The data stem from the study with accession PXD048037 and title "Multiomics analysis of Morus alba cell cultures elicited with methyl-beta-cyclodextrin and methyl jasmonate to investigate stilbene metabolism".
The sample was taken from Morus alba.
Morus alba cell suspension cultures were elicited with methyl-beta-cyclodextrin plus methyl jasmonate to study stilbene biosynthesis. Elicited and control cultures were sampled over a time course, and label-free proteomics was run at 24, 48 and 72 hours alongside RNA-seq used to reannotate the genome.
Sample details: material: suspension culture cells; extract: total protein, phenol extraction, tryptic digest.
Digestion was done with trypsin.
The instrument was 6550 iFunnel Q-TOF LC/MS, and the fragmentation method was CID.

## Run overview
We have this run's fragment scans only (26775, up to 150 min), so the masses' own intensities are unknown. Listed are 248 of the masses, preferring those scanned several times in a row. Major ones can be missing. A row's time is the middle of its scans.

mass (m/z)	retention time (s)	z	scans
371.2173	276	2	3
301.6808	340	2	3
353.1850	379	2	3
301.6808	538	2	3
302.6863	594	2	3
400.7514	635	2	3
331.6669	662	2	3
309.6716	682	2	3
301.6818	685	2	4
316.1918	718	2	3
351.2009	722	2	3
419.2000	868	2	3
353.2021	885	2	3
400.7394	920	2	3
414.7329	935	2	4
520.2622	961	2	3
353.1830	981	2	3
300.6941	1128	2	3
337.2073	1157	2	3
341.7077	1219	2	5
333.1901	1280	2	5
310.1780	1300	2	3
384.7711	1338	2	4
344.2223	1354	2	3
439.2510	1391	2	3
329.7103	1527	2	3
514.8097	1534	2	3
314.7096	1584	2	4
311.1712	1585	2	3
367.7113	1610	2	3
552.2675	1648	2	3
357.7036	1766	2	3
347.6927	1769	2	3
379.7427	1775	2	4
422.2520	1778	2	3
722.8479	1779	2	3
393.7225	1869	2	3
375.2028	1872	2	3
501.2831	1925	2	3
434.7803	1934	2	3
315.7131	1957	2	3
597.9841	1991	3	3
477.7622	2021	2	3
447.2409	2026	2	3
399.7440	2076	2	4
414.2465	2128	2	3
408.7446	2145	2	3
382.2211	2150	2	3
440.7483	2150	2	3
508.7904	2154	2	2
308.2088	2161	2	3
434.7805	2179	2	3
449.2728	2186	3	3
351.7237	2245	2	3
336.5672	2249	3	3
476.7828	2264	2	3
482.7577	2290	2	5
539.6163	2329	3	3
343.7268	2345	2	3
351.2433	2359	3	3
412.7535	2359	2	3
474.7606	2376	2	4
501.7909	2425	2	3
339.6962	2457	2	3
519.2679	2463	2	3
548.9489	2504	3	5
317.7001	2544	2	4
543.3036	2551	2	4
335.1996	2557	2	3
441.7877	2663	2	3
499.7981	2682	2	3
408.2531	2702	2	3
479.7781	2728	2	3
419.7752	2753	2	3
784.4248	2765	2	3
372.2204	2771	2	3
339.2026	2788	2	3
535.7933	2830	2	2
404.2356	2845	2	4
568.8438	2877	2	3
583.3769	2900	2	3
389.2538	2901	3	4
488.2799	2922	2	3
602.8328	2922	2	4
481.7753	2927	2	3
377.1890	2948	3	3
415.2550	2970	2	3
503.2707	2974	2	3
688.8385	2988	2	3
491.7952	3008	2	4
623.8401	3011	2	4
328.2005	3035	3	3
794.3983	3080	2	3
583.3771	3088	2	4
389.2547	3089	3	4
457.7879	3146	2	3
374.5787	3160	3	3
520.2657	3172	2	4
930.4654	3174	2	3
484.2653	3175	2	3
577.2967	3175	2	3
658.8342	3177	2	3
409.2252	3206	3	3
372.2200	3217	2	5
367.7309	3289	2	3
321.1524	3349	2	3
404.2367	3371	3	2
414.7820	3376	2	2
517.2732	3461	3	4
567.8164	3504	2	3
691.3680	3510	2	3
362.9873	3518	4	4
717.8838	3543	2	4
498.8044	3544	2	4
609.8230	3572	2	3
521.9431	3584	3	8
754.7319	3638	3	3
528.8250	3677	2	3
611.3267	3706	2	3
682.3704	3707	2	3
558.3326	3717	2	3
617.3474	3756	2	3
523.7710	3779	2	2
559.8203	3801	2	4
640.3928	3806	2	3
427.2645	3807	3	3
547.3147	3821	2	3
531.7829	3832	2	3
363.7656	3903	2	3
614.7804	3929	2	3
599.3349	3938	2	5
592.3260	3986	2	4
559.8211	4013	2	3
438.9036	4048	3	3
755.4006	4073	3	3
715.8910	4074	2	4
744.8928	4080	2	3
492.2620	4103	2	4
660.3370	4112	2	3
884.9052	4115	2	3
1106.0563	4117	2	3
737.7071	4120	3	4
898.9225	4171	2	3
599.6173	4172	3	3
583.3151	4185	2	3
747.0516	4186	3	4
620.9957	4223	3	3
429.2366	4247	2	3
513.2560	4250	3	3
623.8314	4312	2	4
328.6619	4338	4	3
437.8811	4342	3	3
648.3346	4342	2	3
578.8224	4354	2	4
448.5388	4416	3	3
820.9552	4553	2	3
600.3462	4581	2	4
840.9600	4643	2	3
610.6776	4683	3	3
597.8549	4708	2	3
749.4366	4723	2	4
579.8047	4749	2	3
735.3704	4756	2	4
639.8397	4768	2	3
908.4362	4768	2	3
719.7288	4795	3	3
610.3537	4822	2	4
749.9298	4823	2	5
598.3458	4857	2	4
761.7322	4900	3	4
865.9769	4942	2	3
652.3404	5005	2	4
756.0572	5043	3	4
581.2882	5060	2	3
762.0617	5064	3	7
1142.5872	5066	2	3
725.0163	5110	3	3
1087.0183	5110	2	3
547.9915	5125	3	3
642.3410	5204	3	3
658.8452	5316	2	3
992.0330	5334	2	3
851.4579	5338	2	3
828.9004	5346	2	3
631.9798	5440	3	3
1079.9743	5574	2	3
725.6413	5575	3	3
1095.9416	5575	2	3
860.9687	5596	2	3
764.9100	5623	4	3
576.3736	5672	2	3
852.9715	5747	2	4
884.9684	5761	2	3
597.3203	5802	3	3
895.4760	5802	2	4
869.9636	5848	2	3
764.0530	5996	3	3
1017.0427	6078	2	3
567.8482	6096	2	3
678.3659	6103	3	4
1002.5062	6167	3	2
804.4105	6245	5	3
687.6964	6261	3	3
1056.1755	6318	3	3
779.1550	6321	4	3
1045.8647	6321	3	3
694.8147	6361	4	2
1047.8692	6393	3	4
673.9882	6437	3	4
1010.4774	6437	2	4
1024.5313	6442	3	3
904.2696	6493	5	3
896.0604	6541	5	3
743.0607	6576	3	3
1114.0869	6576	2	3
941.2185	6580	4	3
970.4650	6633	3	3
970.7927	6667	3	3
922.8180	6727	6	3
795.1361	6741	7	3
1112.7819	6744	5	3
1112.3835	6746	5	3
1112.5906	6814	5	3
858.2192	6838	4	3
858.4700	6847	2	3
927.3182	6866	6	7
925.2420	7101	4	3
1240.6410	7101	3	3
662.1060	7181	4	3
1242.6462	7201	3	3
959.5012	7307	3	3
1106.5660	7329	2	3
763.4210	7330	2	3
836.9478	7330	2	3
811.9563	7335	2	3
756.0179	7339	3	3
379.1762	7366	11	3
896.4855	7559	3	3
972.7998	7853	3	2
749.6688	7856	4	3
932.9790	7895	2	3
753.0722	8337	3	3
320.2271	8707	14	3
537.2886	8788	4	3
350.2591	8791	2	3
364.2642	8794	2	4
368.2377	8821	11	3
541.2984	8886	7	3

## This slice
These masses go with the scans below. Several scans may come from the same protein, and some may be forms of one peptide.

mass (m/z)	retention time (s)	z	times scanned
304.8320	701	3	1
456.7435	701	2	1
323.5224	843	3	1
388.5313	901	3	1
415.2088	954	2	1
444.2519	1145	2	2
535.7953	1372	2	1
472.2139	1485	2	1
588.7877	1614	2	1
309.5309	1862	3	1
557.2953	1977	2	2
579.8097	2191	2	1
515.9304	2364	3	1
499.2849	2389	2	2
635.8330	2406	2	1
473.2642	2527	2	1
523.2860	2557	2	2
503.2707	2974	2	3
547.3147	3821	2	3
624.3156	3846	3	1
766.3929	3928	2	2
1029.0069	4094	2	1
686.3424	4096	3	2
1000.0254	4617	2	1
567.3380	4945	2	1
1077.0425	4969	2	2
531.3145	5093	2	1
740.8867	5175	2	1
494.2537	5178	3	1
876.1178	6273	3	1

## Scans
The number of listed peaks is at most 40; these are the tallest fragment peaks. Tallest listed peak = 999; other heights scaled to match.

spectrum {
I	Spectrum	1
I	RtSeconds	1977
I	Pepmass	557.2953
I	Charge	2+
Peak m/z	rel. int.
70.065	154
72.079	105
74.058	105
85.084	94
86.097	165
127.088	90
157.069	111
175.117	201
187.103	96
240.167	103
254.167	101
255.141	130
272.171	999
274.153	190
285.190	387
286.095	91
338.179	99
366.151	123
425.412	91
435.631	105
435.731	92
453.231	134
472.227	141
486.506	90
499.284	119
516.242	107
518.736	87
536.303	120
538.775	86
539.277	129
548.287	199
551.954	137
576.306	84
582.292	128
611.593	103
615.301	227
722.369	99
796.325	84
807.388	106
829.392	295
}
Peak identities:
- 70.065: immonium P
- 72.079: immonium V
- 86.097: immonium L/I
- 175.117: y1
- 255.141: y2-NH3
- 272.171: y2
- 285.190: b2
- 499.284: b4
- 516.242: y4
- 548.287: p-H2O^2+
- 615.301: y5
- 829.392: y7
What it could be:
#1 IK(carb)DVVEDPR	85%
Protein: dihydrolipoyllysine-residue succinyltransferase (L484_011938, W9R4B7, Morus notabilis)

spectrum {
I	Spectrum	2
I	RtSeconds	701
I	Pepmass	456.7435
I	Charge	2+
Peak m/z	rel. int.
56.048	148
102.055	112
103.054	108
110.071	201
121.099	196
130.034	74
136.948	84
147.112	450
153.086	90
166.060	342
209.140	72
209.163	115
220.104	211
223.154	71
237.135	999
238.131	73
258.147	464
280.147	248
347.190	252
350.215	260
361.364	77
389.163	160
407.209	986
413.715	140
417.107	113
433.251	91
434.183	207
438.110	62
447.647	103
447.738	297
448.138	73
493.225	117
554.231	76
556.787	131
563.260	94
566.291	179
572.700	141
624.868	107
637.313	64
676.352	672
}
Peak identities:
- 102.055: immonium E
- 110.071: immonium H
- 147.112: y1
- 209.140: a2
- 237.135: b2
- 258.147: y2-H2O
- 347.190: y3
- 350.215: b3
- 407.209: y7^2+
- 433.251: b4-H2O
- 447.738: p-H2O^2+
- 563.260: y5
- 566.291: b5
- 676.352: y6
What it could be:
#1 VHITDAEK	99%
Protein: alpha-D-xyloside xylohydrolase (L484_014667, W9SB70, Morus notabilis)

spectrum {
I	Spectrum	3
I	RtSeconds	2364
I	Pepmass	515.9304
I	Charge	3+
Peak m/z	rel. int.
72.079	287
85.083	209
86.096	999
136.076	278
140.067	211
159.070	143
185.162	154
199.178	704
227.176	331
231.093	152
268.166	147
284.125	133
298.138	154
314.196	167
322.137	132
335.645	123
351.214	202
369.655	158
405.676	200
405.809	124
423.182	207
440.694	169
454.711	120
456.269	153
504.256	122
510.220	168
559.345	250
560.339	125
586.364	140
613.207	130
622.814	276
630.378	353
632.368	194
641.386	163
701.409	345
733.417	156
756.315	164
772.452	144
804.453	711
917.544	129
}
Peak identities:
- 86.096: immonium L/I
- 231.093: a2
- 351.214: y7^2+
- 423.182: b8^2+
- 559.345: y5
- 630.378: y6
- 701.409: y7
- 756.315: b7-H2O
- 772.452: y8
What it could be:
#1 EENKDASAAAGLLEK	90%
Protein: Ran-binding protein 1-b-like protein (L484_007590, W9RUR3, Morus notabilis)

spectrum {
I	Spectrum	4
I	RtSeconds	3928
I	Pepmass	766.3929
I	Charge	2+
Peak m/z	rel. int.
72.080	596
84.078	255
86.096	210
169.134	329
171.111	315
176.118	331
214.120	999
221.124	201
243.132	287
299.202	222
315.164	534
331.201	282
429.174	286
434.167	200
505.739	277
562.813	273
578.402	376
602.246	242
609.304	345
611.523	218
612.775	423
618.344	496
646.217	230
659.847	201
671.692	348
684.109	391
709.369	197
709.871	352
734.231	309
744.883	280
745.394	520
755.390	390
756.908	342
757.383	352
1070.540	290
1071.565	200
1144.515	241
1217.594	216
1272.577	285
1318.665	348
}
Peak identities:
- 72.080: immonium V
- 86.096: immonium L/I
- 171.111: GL internal
- 214.120: b2
- 315.164: b3
- 609.304: y11^2+
- 618.344: y6
- 659.847: y12^2+
- 709.369: y13^2+
- 755.390: y7
- 757.383: p-H2O^2+
- 1070.540: y10
- 1144.515: b10
- 1217.594: y11
- 1272.577: b12
- 1318.665: y12
What it could be:
#1 (carb)-AVTFSDLHTEAGLK	85%
Protein: Elongation factor 1-beta 1 (L484_022530, W9R533, Morus notabilis)

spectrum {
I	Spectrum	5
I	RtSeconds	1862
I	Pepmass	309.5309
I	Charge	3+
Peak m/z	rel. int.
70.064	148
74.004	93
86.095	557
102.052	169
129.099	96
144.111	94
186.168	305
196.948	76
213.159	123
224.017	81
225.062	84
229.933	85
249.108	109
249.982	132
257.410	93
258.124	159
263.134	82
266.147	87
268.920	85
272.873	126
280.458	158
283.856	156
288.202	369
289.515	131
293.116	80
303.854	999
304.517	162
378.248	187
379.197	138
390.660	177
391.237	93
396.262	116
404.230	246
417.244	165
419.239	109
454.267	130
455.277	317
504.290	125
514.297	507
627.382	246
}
Peak identities:
- 70.064: immonium P
- 86.095: immonium L/I
- 144.111: a1
- 288.202: y2
- 303.854: p-NH3^3+
- 396.262: b3-NH3
- 417.244: y3
- 514.297: y4
- 627.382: y5
What it could be:
#1 K(carb)KLPEIR	55%
#2 KK(carb)LPEIR	30%
Positional isomers that this scan does not fully resolve.
Protein: V-type proton ATPase subunit E (L484_012086, W9RQ18, Morus notabilis)

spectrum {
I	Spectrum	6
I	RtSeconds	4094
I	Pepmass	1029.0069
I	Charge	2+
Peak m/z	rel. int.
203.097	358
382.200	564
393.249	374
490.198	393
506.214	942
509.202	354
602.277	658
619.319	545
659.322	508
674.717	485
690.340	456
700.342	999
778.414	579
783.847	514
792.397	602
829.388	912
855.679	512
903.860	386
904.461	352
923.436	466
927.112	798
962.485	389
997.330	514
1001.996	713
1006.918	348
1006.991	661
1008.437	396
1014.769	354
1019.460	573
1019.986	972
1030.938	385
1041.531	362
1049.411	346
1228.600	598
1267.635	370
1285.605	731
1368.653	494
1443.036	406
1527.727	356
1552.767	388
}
Peak identities:
- 506.214: y4
- 602.277: y5-NH3
- 659.322: b6
- 690.340: y6
- 962.485: b17^2+
- 1041.531: y9
- 1285.605: y11
- 1527.727: y13
What it could be:
#1 VLSTEEIDEHLTAISERD	90%
Protein: Proteasome subunit alpha type-6 (L484_008166, W9SHH6, Morus notabilis)

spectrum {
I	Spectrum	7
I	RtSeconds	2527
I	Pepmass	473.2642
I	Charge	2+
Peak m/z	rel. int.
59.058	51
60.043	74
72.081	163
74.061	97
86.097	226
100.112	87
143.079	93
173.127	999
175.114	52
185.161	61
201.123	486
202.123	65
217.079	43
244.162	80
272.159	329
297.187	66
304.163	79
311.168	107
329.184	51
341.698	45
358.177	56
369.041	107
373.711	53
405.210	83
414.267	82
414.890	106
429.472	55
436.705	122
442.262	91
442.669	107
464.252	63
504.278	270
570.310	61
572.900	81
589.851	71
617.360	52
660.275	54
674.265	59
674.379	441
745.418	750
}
Peak identities: nothing assigned
What it could be: no peptide assigned

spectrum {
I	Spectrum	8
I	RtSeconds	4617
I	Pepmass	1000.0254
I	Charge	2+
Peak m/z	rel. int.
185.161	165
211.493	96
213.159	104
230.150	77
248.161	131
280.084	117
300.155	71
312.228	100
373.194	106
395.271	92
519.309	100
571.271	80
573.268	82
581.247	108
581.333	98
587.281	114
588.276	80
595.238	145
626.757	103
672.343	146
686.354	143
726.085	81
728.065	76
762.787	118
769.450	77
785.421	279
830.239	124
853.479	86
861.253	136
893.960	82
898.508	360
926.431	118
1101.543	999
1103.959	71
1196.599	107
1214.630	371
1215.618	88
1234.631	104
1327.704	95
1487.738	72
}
Peak identities:
- 185.161: a2
- 213.159: b2
- 230.150: y2-H2O
- 248.161: y2
- 300.155: VAE internal
- 312.228: b3
- 519.309: y5
- 571.271: PDSSLA internal
- 672.343: b6
- 785.421: b7
- 893.960: y17^2+
- 898.508: b8
- 1101.543: y11
- 1196.599: y12-H2O
- 1214.630: y12
- 1327.704: y13
- 1487.738: y14
What it could be:
#1 VIVAEC(cam)ILPDAPDSSLATK	90%
Protein: Caffeic acid 3-O-methyltransferase (L484_003471, W9R5L1, Morus notabilis)

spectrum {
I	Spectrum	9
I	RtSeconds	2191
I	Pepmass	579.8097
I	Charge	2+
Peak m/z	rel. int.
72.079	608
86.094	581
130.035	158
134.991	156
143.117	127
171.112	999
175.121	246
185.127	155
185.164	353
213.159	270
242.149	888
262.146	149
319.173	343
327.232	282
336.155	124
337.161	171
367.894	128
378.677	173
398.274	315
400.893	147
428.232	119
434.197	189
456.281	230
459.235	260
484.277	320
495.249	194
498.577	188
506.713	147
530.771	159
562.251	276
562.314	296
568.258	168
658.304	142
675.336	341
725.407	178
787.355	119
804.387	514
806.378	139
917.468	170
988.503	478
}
Peak identities:
- 72.079: immonium V
- 86.094: immonium L/I
- 143.117: a2
- 171.112: b2
- 175.121: y1
- 185.127: AI internal
- 242.149: b3
- 262.146: y2
- 319.173: y3
- 434.197: y4
- 456.281: a5
- 459.235: y8^2+
- 484.277: b5
- 562.251: y5
- 658.304: y6-NH3
- 675.336: y6
- 725.407: b7
- 787.355: y7-NH3
- 804.387: y7
- 917.468: y8
- 988.503: y9
What it could be:
#1 VAAIELQDGSR	99%
Protein: monodehydroascorbate reductase (NADH) (L484_024220, W9QH91, Morus notabilis)

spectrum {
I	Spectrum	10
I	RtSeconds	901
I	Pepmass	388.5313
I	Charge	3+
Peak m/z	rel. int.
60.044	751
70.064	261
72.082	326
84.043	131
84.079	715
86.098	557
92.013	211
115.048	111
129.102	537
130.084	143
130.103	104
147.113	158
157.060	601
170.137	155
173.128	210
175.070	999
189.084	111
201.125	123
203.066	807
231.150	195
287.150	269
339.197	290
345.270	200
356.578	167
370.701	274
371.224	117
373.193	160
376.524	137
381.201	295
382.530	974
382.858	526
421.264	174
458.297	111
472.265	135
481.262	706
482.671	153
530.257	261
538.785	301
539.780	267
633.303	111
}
Peak identities:
- 60.044: a1
- 72.082: immonium V
- 84.043: immonium E-H2O
- 86.098: immonium L/I
- 129.102: y1-H2O
- 130.084: y1-NH3
- 147.113: y1
- 173.128: TV-CO internal
- 175.070: a2
- 201.125: TV internal
- 203.066: b2
- 371.224: y3-H2O
- 381.201: y6^2+
- 382.530: p-H2O^3+
- 382.858: p-NH3^3+
- 472.265: y8-H2O^2+
- 481.262: y8^2+
- 530.257: y9-NH3^2+
- 538.785: y9^2+
- 633.303: y5
What it could be:
#1 SDTVKEDIEK	99%
Protein: Ran-binding protein 1-b-like protein (L484_007590, W9RUR3, Morus notabilis)

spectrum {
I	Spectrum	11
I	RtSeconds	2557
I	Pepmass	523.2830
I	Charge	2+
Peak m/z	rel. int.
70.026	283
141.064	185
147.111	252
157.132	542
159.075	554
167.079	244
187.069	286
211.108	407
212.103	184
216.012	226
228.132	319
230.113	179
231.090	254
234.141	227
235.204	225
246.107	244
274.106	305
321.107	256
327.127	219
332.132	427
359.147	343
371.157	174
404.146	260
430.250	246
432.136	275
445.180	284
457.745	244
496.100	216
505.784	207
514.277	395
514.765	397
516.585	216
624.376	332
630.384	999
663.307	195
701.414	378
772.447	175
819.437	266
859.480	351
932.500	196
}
Against scan 3, this peptide measures about 500.22 Da lighter. The peaks in common include that scan's y6, y7 and y8.
Peak identities:
- 147.111: y1
- 159.075: a2
- 187.069: b2
- 212.103: ASA-H2O internal
- 230.113: ASA internal
- 246.107: a3
- 274.106: b3
- 327.127: b4-H2O
- 430.250: y9^2+
- 514.277: p-H2O^2+
- 514.765: p-NH3^2+
- 630.384: y6
- 701.414: y7
- 772.447: y8
- 859.480: y9
What it could be:
#1 DASAAAGLLEK	99%
Protein: Ran-binding protein 1-b-like protein (L484_007590, W9RUR3, Morus notabilis)

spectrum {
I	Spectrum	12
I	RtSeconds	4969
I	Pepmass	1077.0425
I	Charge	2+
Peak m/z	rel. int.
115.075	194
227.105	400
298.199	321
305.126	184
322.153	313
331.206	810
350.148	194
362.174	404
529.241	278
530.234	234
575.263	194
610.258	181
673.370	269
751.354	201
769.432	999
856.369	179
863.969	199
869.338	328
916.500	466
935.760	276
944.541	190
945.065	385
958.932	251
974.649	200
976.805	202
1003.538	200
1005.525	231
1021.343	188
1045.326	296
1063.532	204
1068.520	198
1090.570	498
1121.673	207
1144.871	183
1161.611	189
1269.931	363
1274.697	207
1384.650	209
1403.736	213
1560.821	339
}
Peak identities:
- 322.153: a2
- 331.206: y3
- 350.148: b2
- 575.263: b5-H2O
- 751.354: b7
- 769.432: y8
- 916.500: y9
- 1003.538: y10
- 1063.532: b10
- 1068.520: p-NH3^2+
- 1090.570: y11
- 1161.611: y12
- 1274.697: y13
- 1384.650: b13
- 1560.821: y16
What it could be:
#1 WYGSVSAQLASSFPGNAVGVR	99%
Protein: Elongation factor 1-beta 1 (L484_022530, W9R533, Morus notabilis)

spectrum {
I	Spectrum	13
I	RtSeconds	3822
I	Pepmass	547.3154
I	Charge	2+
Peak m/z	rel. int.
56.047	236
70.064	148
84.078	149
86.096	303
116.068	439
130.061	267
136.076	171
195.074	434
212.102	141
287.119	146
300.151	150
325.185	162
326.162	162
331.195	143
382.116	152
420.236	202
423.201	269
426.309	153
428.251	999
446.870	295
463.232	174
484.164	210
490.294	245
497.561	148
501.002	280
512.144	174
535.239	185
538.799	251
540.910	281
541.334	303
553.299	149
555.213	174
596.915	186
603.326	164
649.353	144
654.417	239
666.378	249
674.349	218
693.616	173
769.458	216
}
Peak identities:
- 70.064: immonium P
- 86.096: immonium L/I
- 195.074: b2-NH3
- 212.102: b2
- 325.185: b3
- 331.195: y3
- 428.251: y4
- 490.294: y9^2+
- 538.799: p-NH3^2+
- 541.334: y5
- 553.299: b5
- 649.353: b6-NH3
- 654.417: y6
- 666.378: b6
- 769.458: y7
What it could be:
#1 NPLDLLPPSK	99%
Protein: Elongation factor 1-gamma (L484_011642, W9RN06, Morus notabilis)

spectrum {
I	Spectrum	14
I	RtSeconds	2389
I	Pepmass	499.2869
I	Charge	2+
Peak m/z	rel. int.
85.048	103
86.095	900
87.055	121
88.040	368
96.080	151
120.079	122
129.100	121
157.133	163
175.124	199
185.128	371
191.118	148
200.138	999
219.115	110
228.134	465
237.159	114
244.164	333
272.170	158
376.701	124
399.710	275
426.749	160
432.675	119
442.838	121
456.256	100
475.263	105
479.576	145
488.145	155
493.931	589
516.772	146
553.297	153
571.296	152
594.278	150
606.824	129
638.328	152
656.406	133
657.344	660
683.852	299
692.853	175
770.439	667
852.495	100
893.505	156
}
Peak identities:
- 86.095: immonium L/I
- 87.055: a1
- 129.100: y1-H2O
- 200.138: a2
- 228.134: b2
- 244.164: y2
- 656.406: y6
- 770.439: y7
What it could be:
#1 NINEVLAPK	90%
Protein: phosphopyruvate hydratase (L484_004312, W9SEQ1, Morus notabilis)

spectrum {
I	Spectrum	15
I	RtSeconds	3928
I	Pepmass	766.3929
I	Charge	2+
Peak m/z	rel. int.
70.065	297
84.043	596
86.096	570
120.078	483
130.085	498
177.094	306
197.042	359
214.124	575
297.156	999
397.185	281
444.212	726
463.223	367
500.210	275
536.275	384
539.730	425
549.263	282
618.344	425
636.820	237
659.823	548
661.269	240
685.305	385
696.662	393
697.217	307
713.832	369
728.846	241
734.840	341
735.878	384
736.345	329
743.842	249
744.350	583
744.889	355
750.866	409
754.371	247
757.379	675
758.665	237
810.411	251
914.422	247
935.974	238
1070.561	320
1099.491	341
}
Peak identities: nothing assigned
What it could be: unknown

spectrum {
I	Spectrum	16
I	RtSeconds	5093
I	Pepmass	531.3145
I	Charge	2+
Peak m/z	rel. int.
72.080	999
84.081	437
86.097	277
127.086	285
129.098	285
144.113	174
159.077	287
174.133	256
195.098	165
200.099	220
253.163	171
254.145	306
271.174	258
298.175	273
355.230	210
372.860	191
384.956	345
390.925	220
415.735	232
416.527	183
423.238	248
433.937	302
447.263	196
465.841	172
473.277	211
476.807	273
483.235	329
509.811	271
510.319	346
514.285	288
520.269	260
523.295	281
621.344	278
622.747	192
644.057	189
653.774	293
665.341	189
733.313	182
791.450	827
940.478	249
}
Peak identities: nothing assigned
What it could be: unassigned

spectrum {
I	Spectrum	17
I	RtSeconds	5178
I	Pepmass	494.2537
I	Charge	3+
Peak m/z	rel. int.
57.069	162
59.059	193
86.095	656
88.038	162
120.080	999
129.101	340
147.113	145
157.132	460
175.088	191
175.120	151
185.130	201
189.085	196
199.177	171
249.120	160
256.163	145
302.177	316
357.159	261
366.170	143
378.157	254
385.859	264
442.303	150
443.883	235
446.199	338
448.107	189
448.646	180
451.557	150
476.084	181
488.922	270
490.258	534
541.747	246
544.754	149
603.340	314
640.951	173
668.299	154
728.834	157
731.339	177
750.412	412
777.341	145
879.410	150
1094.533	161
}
Peak identities:
- 86.095: immonium L/I
- 88.038: immonium D
- 120.080: immonium F
- 175.088: a2
- 175.120: y1
- 256.163: ALA internal
- 302.177: y5^2+
- 490.258: y4
- 603.340: y5
- 731.339: b8
- 750.412: y6
- 1094.533: y10
What it could be:
#1 AMALAGSEFLDSLR	90%
Protein: Uncharacterized protein (L484_001701, W9R7K2, Morus notabilis)

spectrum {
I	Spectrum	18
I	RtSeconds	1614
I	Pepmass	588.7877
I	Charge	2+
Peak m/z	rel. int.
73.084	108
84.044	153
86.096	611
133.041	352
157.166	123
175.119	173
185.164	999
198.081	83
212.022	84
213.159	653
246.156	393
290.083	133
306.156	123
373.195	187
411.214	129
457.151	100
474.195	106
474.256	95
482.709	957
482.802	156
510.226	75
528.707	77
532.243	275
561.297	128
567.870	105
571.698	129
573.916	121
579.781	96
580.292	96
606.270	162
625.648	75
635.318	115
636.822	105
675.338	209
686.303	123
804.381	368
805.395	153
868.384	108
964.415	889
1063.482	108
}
Peak identities:
- 84.044: immonium E-H2O
- 86.096: immonium L/I
- 133.041: immonium C(cam)
- 175.119: y1
- 185.164: a2
- 213.159: b2
- 246.156: y2
- 474.195: y8-NH3^2+
- 482.709: y8^2+
- 532.243: y9^2+
- 561.297: y5
- 579.781: p-H2O^2+
- 675.338: y6
- 804.381: y7
- 964.415: y8
- 1063.482: y9
What it could be:
#1 IVC(cam)ENSLDAR	99%
Protein: V-type proton ATPase subunit E (L484_012086, W9RQ18, Morus notabilis)

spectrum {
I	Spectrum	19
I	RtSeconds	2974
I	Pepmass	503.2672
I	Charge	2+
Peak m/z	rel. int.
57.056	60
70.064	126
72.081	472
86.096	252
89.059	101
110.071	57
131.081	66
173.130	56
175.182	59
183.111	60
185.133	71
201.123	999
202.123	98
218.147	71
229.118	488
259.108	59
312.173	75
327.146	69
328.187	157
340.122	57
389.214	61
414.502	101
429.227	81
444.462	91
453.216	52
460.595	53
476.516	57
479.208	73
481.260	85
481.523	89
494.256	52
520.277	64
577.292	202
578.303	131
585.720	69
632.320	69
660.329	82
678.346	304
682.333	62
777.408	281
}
Peak identities:
- 70.064: immonium P
- 72.081: immonium V
- 86.096: immonium L/I
- 201.123: a2
- 229.118: b2
- 328.187: b3
- 389.214: y7^2+
- 429.227: b4
- 494.256: p-H2O^2+
- 520.277: y4
- 577.292: y5
- 660.329: y6-H2O
- 678.346: y6
- 777.408: y7
What it could be:
#1 DIVTGPFEK	98%
Protein: Chalcone-flavonone isomerase family protein (CHI, I4CHN2, Morus alba)

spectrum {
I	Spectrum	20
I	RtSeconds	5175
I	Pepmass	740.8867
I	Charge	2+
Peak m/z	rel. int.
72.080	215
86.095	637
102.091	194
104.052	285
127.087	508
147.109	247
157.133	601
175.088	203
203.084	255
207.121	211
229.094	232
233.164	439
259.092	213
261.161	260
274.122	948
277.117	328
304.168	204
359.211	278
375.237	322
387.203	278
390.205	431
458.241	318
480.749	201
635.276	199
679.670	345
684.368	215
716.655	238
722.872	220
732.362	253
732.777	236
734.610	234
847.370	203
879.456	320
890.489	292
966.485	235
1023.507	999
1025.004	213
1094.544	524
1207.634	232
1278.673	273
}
Peak identities:
- 86.095: immonium L/I
- 104.052: immonium M
- 175.088: a2
- 203.084: b2
- 233.164: FL-CO internal
- 261.161: FL internal
- 274.122: b3
- 277.117: EF internal
- 359.211: a4
- 375.237: y3
- 387.203: b4
- 458.241: b5
- 732.362: p-NH3^2+
- 879.456: y7
- 966.485: y8
- 1023.507: y9
- 1094.544: y10
- 1207.634: y11
- 1278.673: y12
What it could be:
#1 AMALAGSEFLDSLR	90%
Protein: Uncharacterized protein (L484_001701, W9R7K2, Morus notabilis)

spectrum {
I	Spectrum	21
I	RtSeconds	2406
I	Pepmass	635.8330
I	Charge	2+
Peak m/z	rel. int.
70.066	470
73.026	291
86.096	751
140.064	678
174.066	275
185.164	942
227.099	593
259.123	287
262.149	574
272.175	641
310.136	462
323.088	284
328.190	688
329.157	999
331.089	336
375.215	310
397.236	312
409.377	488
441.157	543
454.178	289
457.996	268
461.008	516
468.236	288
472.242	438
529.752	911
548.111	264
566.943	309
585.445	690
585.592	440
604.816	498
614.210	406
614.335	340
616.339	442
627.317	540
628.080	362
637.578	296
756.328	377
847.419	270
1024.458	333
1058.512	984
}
Peak identities:
- 70.066: immonium P
- 86.096: immonium L/I
- 185.164: a2
- 272.175: y2
- 328.190: b3
- 472.242: y9^2+
- 529.752: y10^2+
- 616.339: y6
- 627.317: p-NH3^2+
- 1058.512: y10
What it could be:
#1 IVDPETGSSLPR	90%
Protein: 4-coumarate--CoA ligase (L484_001358, W9SE26, Morus notabilis)

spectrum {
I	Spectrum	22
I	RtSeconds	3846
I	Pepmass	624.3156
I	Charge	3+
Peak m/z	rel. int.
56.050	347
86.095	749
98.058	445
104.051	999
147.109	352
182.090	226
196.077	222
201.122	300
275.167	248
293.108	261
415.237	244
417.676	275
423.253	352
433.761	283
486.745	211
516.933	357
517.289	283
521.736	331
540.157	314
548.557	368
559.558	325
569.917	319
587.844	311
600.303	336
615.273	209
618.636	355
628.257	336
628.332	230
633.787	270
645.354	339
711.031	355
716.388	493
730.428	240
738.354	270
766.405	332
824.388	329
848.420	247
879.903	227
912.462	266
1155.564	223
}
Peak identities:
- 86.095: immonium L/I
- 104.051: immonium M
- 147.109: y1
- 275.167: y2
- 293.108: b2
- 415.237: y7^2+
- 517.289: y4
- 521.736: b9^2+
- 618.636: p-NH3^3+
- 628.257: b5
- 628.332: y5-NH3
- 645.354: y5
- 716.388: y6
- 824.388: b7
- 1155.564: b10
What it could be:
#1 YEHTPPVMSIAQVE(me)QK	40%
Protein: Putative methyltransferase (L484_005230, W9R8K0, Morus notabilis), if the peptide is right

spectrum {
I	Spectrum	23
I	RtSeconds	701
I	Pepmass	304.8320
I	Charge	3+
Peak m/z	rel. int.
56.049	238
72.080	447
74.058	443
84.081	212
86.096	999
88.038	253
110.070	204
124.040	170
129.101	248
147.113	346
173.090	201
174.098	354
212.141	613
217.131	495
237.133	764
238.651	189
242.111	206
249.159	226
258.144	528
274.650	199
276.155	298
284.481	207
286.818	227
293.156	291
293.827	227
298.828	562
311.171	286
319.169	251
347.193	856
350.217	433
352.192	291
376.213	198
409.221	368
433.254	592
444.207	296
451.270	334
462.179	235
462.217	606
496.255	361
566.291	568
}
The same neutral mass as scan 2, at another charge and at about the same time. Recurring here: scan 2's b2, b3, b5, y1 and y3.
Peak identities:
- 72.080: immonium V
- 84.081: immonium K-NH3
- 86.096: immonium L/I
- 88.038: immonium D
- 110.070: immonium H
- 129.101: y1-H2O
- 147.113: y1
- 174.098: y3^2+
- 217.131: b4-H2O^2+
- 237.133: b2
- 258.144: y2-H2O
- 274.650: b5-H2O^2+
- 276.155: y2
- 298.828: p-H2O^3+
- 319.169: b6^2+
- 347.193: y3
- 350.217: b3
- 433.254: b4-H2O
- 444.207: y4-H2O
- 451.270: b4
- 462.217: y4
- 566.291: b5
What it could be:
#1 VHITDAEK	99%
Protein: alpha-D-xyloside xylohydrolase (L484_014667, W9SB70, Morus notabilis)

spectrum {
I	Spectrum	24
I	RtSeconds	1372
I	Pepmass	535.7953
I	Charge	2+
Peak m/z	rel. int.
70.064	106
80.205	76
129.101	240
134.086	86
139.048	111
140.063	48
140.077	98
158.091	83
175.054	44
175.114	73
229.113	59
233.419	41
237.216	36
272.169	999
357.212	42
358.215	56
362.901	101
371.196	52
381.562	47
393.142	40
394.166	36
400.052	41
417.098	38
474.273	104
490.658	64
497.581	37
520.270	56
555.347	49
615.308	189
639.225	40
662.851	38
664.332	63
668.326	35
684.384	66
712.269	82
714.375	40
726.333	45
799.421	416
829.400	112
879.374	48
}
Compared with scan 1, this peptide measures about 43.00 Da lighter. The peaks in common include that scan's y2, y5 and y7.
Peak identities:
- 70.064: immonium P
- 158.091: y1-NH3
- 272.169: y2
- 357.212: b3
- 555.347: b5
- 615.308: y5
- 684.384: b6
- 714.375: y6
- 799.421: b7
- 829.400: y7
What it could be:
#1 IKDVVEDPR	99%
Protein: dihydrolipoyllysine-residue succinyltransferase (L484_011938, W9R4B7, Morus notabilis)

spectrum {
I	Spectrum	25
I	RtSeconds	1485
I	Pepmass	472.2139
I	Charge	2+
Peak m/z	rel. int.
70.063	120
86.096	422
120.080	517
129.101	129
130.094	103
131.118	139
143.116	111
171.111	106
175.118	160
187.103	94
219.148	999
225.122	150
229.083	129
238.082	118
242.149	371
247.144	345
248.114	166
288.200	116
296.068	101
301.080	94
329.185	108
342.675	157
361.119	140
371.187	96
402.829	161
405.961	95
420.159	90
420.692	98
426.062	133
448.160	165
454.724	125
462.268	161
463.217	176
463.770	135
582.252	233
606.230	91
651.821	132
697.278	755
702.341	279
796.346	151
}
Peak identities:
- 120.080: immonium F
- 175.118: y1
- 219.148: a2
- 247.144: b2
- 582.252: y4
- 697.278: y5
- 796.346: y6
What it could be:
#1 FVDDEYR	99%
Protein: Putative methyltransferase (L484_005230, W9R8K0, Morus notabilis)

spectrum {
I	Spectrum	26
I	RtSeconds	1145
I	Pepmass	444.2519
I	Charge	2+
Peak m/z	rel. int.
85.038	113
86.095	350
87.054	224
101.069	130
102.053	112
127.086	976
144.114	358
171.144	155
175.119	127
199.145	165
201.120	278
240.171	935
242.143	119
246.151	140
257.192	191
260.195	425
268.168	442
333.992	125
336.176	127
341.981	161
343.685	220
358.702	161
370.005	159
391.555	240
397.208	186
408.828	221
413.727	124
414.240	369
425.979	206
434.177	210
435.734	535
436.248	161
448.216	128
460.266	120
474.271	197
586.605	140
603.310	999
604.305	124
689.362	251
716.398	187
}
Peak identities:
- 86.095: immonium L/I
- 144.114: a1
- 175.119: y1
- 268.168: b2-NH3
- 358.702: y6^2+
- 397.208: b3-NH3
- 414.240: b3
- 435.734: p-NH3^2+
- 474.271: y4
- 603.310: y5
- 716.398: y6
What it could be:
#1 K(carb)LEEAVR	85%
Protein: Elongation factor 1-beta 1 (L484_022530, W9R533, Morus notabilis)

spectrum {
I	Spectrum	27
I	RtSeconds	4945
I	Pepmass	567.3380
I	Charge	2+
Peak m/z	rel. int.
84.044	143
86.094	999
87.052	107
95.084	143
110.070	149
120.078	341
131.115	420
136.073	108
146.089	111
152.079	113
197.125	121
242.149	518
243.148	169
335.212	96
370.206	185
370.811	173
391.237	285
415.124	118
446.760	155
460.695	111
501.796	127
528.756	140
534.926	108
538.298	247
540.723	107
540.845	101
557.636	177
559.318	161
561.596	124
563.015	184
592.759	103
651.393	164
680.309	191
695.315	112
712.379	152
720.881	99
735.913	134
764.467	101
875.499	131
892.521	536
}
Peak identities:
- 84.044: immonium Q-NH3
- 86.094: immonium L/I
- 120.078: immonium F
- 242.149: b2
- 370.206: b3
- 391.237: y3
- 446.760: y7^2+
- 538.298: y4
- 651.393: y5
- 764.467: y6
- 875.499: y7-NH3
- 892.521: y7
What it could be:
#1 LQQIIFPFK	99%
Protein: allene-oxide cyclase (L484_008669, W9SBB1, Morus notabilis)

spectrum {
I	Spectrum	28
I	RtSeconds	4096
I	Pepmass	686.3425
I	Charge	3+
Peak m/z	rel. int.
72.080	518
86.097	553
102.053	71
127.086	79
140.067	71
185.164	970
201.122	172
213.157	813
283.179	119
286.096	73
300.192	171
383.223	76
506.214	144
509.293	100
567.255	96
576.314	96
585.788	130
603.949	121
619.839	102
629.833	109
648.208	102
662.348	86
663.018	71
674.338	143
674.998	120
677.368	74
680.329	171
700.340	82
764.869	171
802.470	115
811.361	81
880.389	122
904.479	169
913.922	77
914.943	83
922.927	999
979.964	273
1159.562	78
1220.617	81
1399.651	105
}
Peak identities:
- 72.080: immonium V
- 86.097: immonium L/I
- 102.053: immonium E
- 185.164: a2
- 201.122: LS internal
- 213.157: b2
- 300.192: b3
- 383.223: b4-H2O
- 506.214: y4
- 585.788: y10^2+
- 680.329: p-H2O^3+
- 904.479: y8
- 913.922: y16-H2O^2+
- 922.927: y16^2+
What it could be:
#1 VLSTEEIDEHLTAISERD	90%
Protein: Proteasome subunit alpha type-6 (L484_008166, W9SHH6, Morus notabilis)

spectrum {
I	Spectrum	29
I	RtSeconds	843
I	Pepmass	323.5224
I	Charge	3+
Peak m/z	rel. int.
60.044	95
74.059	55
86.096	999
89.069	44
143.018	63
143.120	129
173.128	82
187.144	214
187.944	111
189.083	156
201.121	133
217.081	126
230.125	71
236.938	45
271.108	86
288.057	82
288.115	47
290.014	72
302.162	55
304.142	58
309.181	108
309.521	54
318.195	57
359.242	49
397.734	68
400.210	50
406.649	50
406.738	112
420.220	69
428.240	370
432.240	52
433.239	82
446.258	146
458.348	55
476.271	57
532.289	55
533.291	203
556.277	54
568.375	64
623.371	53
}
Peak identities: nothing assigned
What it could be: not identified

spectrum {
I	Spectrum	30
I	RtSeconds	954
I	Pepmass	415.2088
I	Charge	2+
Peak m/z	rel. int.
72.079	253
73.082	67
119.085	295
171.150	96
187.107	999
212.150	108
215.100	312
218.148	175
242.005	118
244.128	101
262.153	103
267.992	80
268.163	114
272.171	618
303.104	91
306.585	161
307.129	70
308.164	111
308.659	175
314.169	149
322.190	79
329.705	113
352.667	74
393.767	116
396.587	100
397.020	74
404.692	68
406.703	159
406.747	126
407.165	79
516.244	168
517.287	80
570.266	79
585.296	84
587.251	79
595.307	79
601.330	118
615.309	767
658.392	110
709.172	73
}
Relative to scan 24, the neutral mass is about 241.17 Da lighter. The peaks in common include that scan's y2 and y5. Shifted by that mass: scan 24's b5 to 314.169 (b3 here).
Peak identities:
- 72.079: immonium V
- 187.107: a2
- 215.100: b2
- 272.171: y2
- 308.164: y5^2+
- 314.169: b3
- 516.244: y4
- 615.309: y5
What it could be:
#1 DVVEDPR	85%
Protein: dihydrolipoyllysine-residue succinyltransferase (L484_011938, W9R4B7, Morus notabilis)

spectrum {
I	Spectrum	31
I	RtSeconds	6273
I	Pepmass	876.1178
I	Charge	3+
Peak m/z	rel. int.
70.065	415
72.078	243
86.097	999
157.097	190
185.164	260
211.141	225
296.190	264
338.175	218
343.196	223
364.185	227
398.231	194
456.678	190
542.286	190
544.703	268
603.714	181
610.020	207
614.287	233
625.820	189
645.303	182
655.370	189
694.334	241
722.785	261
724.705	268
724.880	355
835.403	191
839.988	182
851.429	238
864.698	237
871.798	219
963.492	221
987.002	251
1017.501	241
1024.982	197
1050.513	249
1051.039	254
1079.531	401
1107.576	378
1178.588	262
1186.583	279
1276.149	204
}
Peak identities: nothing assigned
What it could be: no reliable match

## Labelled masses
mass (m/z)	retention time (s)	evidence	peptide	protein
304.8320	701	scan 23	VHITDAEK	alpha-D-xyloside xylohydrolase (W9SB70)
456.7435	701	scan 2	VHITDAEK	alpha-D-xyloside xylohydrolase (W9SB70)
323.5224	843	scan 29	unknown	-
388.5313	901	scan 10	SDTVKEDIEK	Ran-binding protein 1-b-like protein (W9RUR3)
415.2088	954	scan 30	DVVEDPR	dihydrolipoyllysine-residue succinyltransferase (W9R4B7)
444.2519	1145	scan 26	K(carb)LEEAVR	Elongation factor 1-beta 1 (W9R533)
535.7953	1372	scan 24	IKDVVEDPR	dihydrolipoyllysine-residue succinyltransferase (W9R4B7)
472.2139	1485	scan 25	FVDDEYR	Putative methyltransferase (W9R8K0)
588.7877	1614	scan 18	IVC(cam)ENSLDAR	V-type proton ATPase subunit E (W9RQ18)
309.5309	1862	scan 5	K(carb)KLPEIR (site uncertain)	V-type proton ATPase subunit E (W9RQ18)
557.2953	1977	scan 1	IK(carb)DVVEDPR	dihydrolipoyllysine-residue succinyltransferase (W9R4B7)
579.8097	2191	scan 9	VAAIELQDGSR	monodehydroascorbate reductase (NADH) (W9QH91)
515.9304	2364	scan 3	EENKDASAAAGLLEK	Ran-binding protein 1-b-like protein (W9RUR3)
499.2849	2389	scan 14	NINEVLAPK	phosphopyruvate hydratase (W9SEQ1)
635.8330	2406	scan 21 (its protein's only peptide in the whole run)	IVDPETGSSLPR	4-coumarate--CoA ligase (W9SE26) (rests on one peptide)
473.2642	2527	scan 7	unknown	-
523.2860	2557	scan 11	DASAAAGLLEK	Ran-binding protein 1-b-like protein (W9RUR3)
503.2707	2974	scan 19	DIVTGPFEK	CHI
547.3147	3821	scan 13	NPLDLLPPSK	Elongation factor 1-gamma (W9RN06)
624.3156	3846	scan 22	YEHTPPVMSIAQVE(me)QK (only a guess)	Putative methyltransferase (W9R8K0), if the peptide is right
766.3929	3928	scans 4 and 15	(carb)-AVTFSDLHTEAGLK	Elongation factor 1-beta 1 (W9R533)
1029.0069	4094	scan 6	VLSTEEIDEHLTAISERD	Proteasome subunit alpha type-6 (W9SHH6)
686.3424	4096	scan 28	VLSTEEIDEHLTAISERD	Proteasome subunit alpha type-6 (W9SHH6)
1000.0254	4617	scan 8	VIVAEC(cam)ILPDAPDSSLATK	Caffeic acid 3-O-methyltransferase (W9R5L1)
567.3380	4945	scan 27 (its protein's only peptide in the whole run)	LQQIIFPFK	allene-oxide cyclase (W9SBB1) (rests on one peptide)
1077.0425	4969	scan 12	WYGSVSAQLASSFPGNAVGVR	Elongation factor 1-beta 1 (W9R533)
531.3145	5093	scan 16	unknown	-
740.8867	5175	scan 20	AMALAGSEFLDSLR	Uncharacterized protein (W9R7K2)
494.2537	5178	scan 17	AMALAGSEFLDSLR	Uncharacterized protein (W9R7K2)
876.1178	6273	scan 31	unknown	-

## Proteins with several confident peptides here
- Scans 1, 24 and 30: 2 peptides of dihydrolipoyllysine-residue succinyltransferase (L484_011938, W9R4B7, Morus notabilis). These scans cover residues 410-418 of its 424 residues.
- Scans 3, 10 and 11: 3 peptides of Ran-binding protein 1-b-like protein (L484_007590, W9RUR3, Morus notabilis). These scans cover residues 162-176 and 204-213 of its 222 residues.
- Scans 4, 12 and 26: 3 peptides of Elongation factor 1-beta 1 (L484_022530, W9R533, Morus notabilis). These scans cover residues 2-15, 57-77 and 151-157 of its 222 residues.
- Scans 5 and 18: 2 peptides of V-type proton ATPase subunit E (L484_012086, W9RQ18, Morus notabilis). These scans cover residues 198-207 and 214-220 of its 230 residues.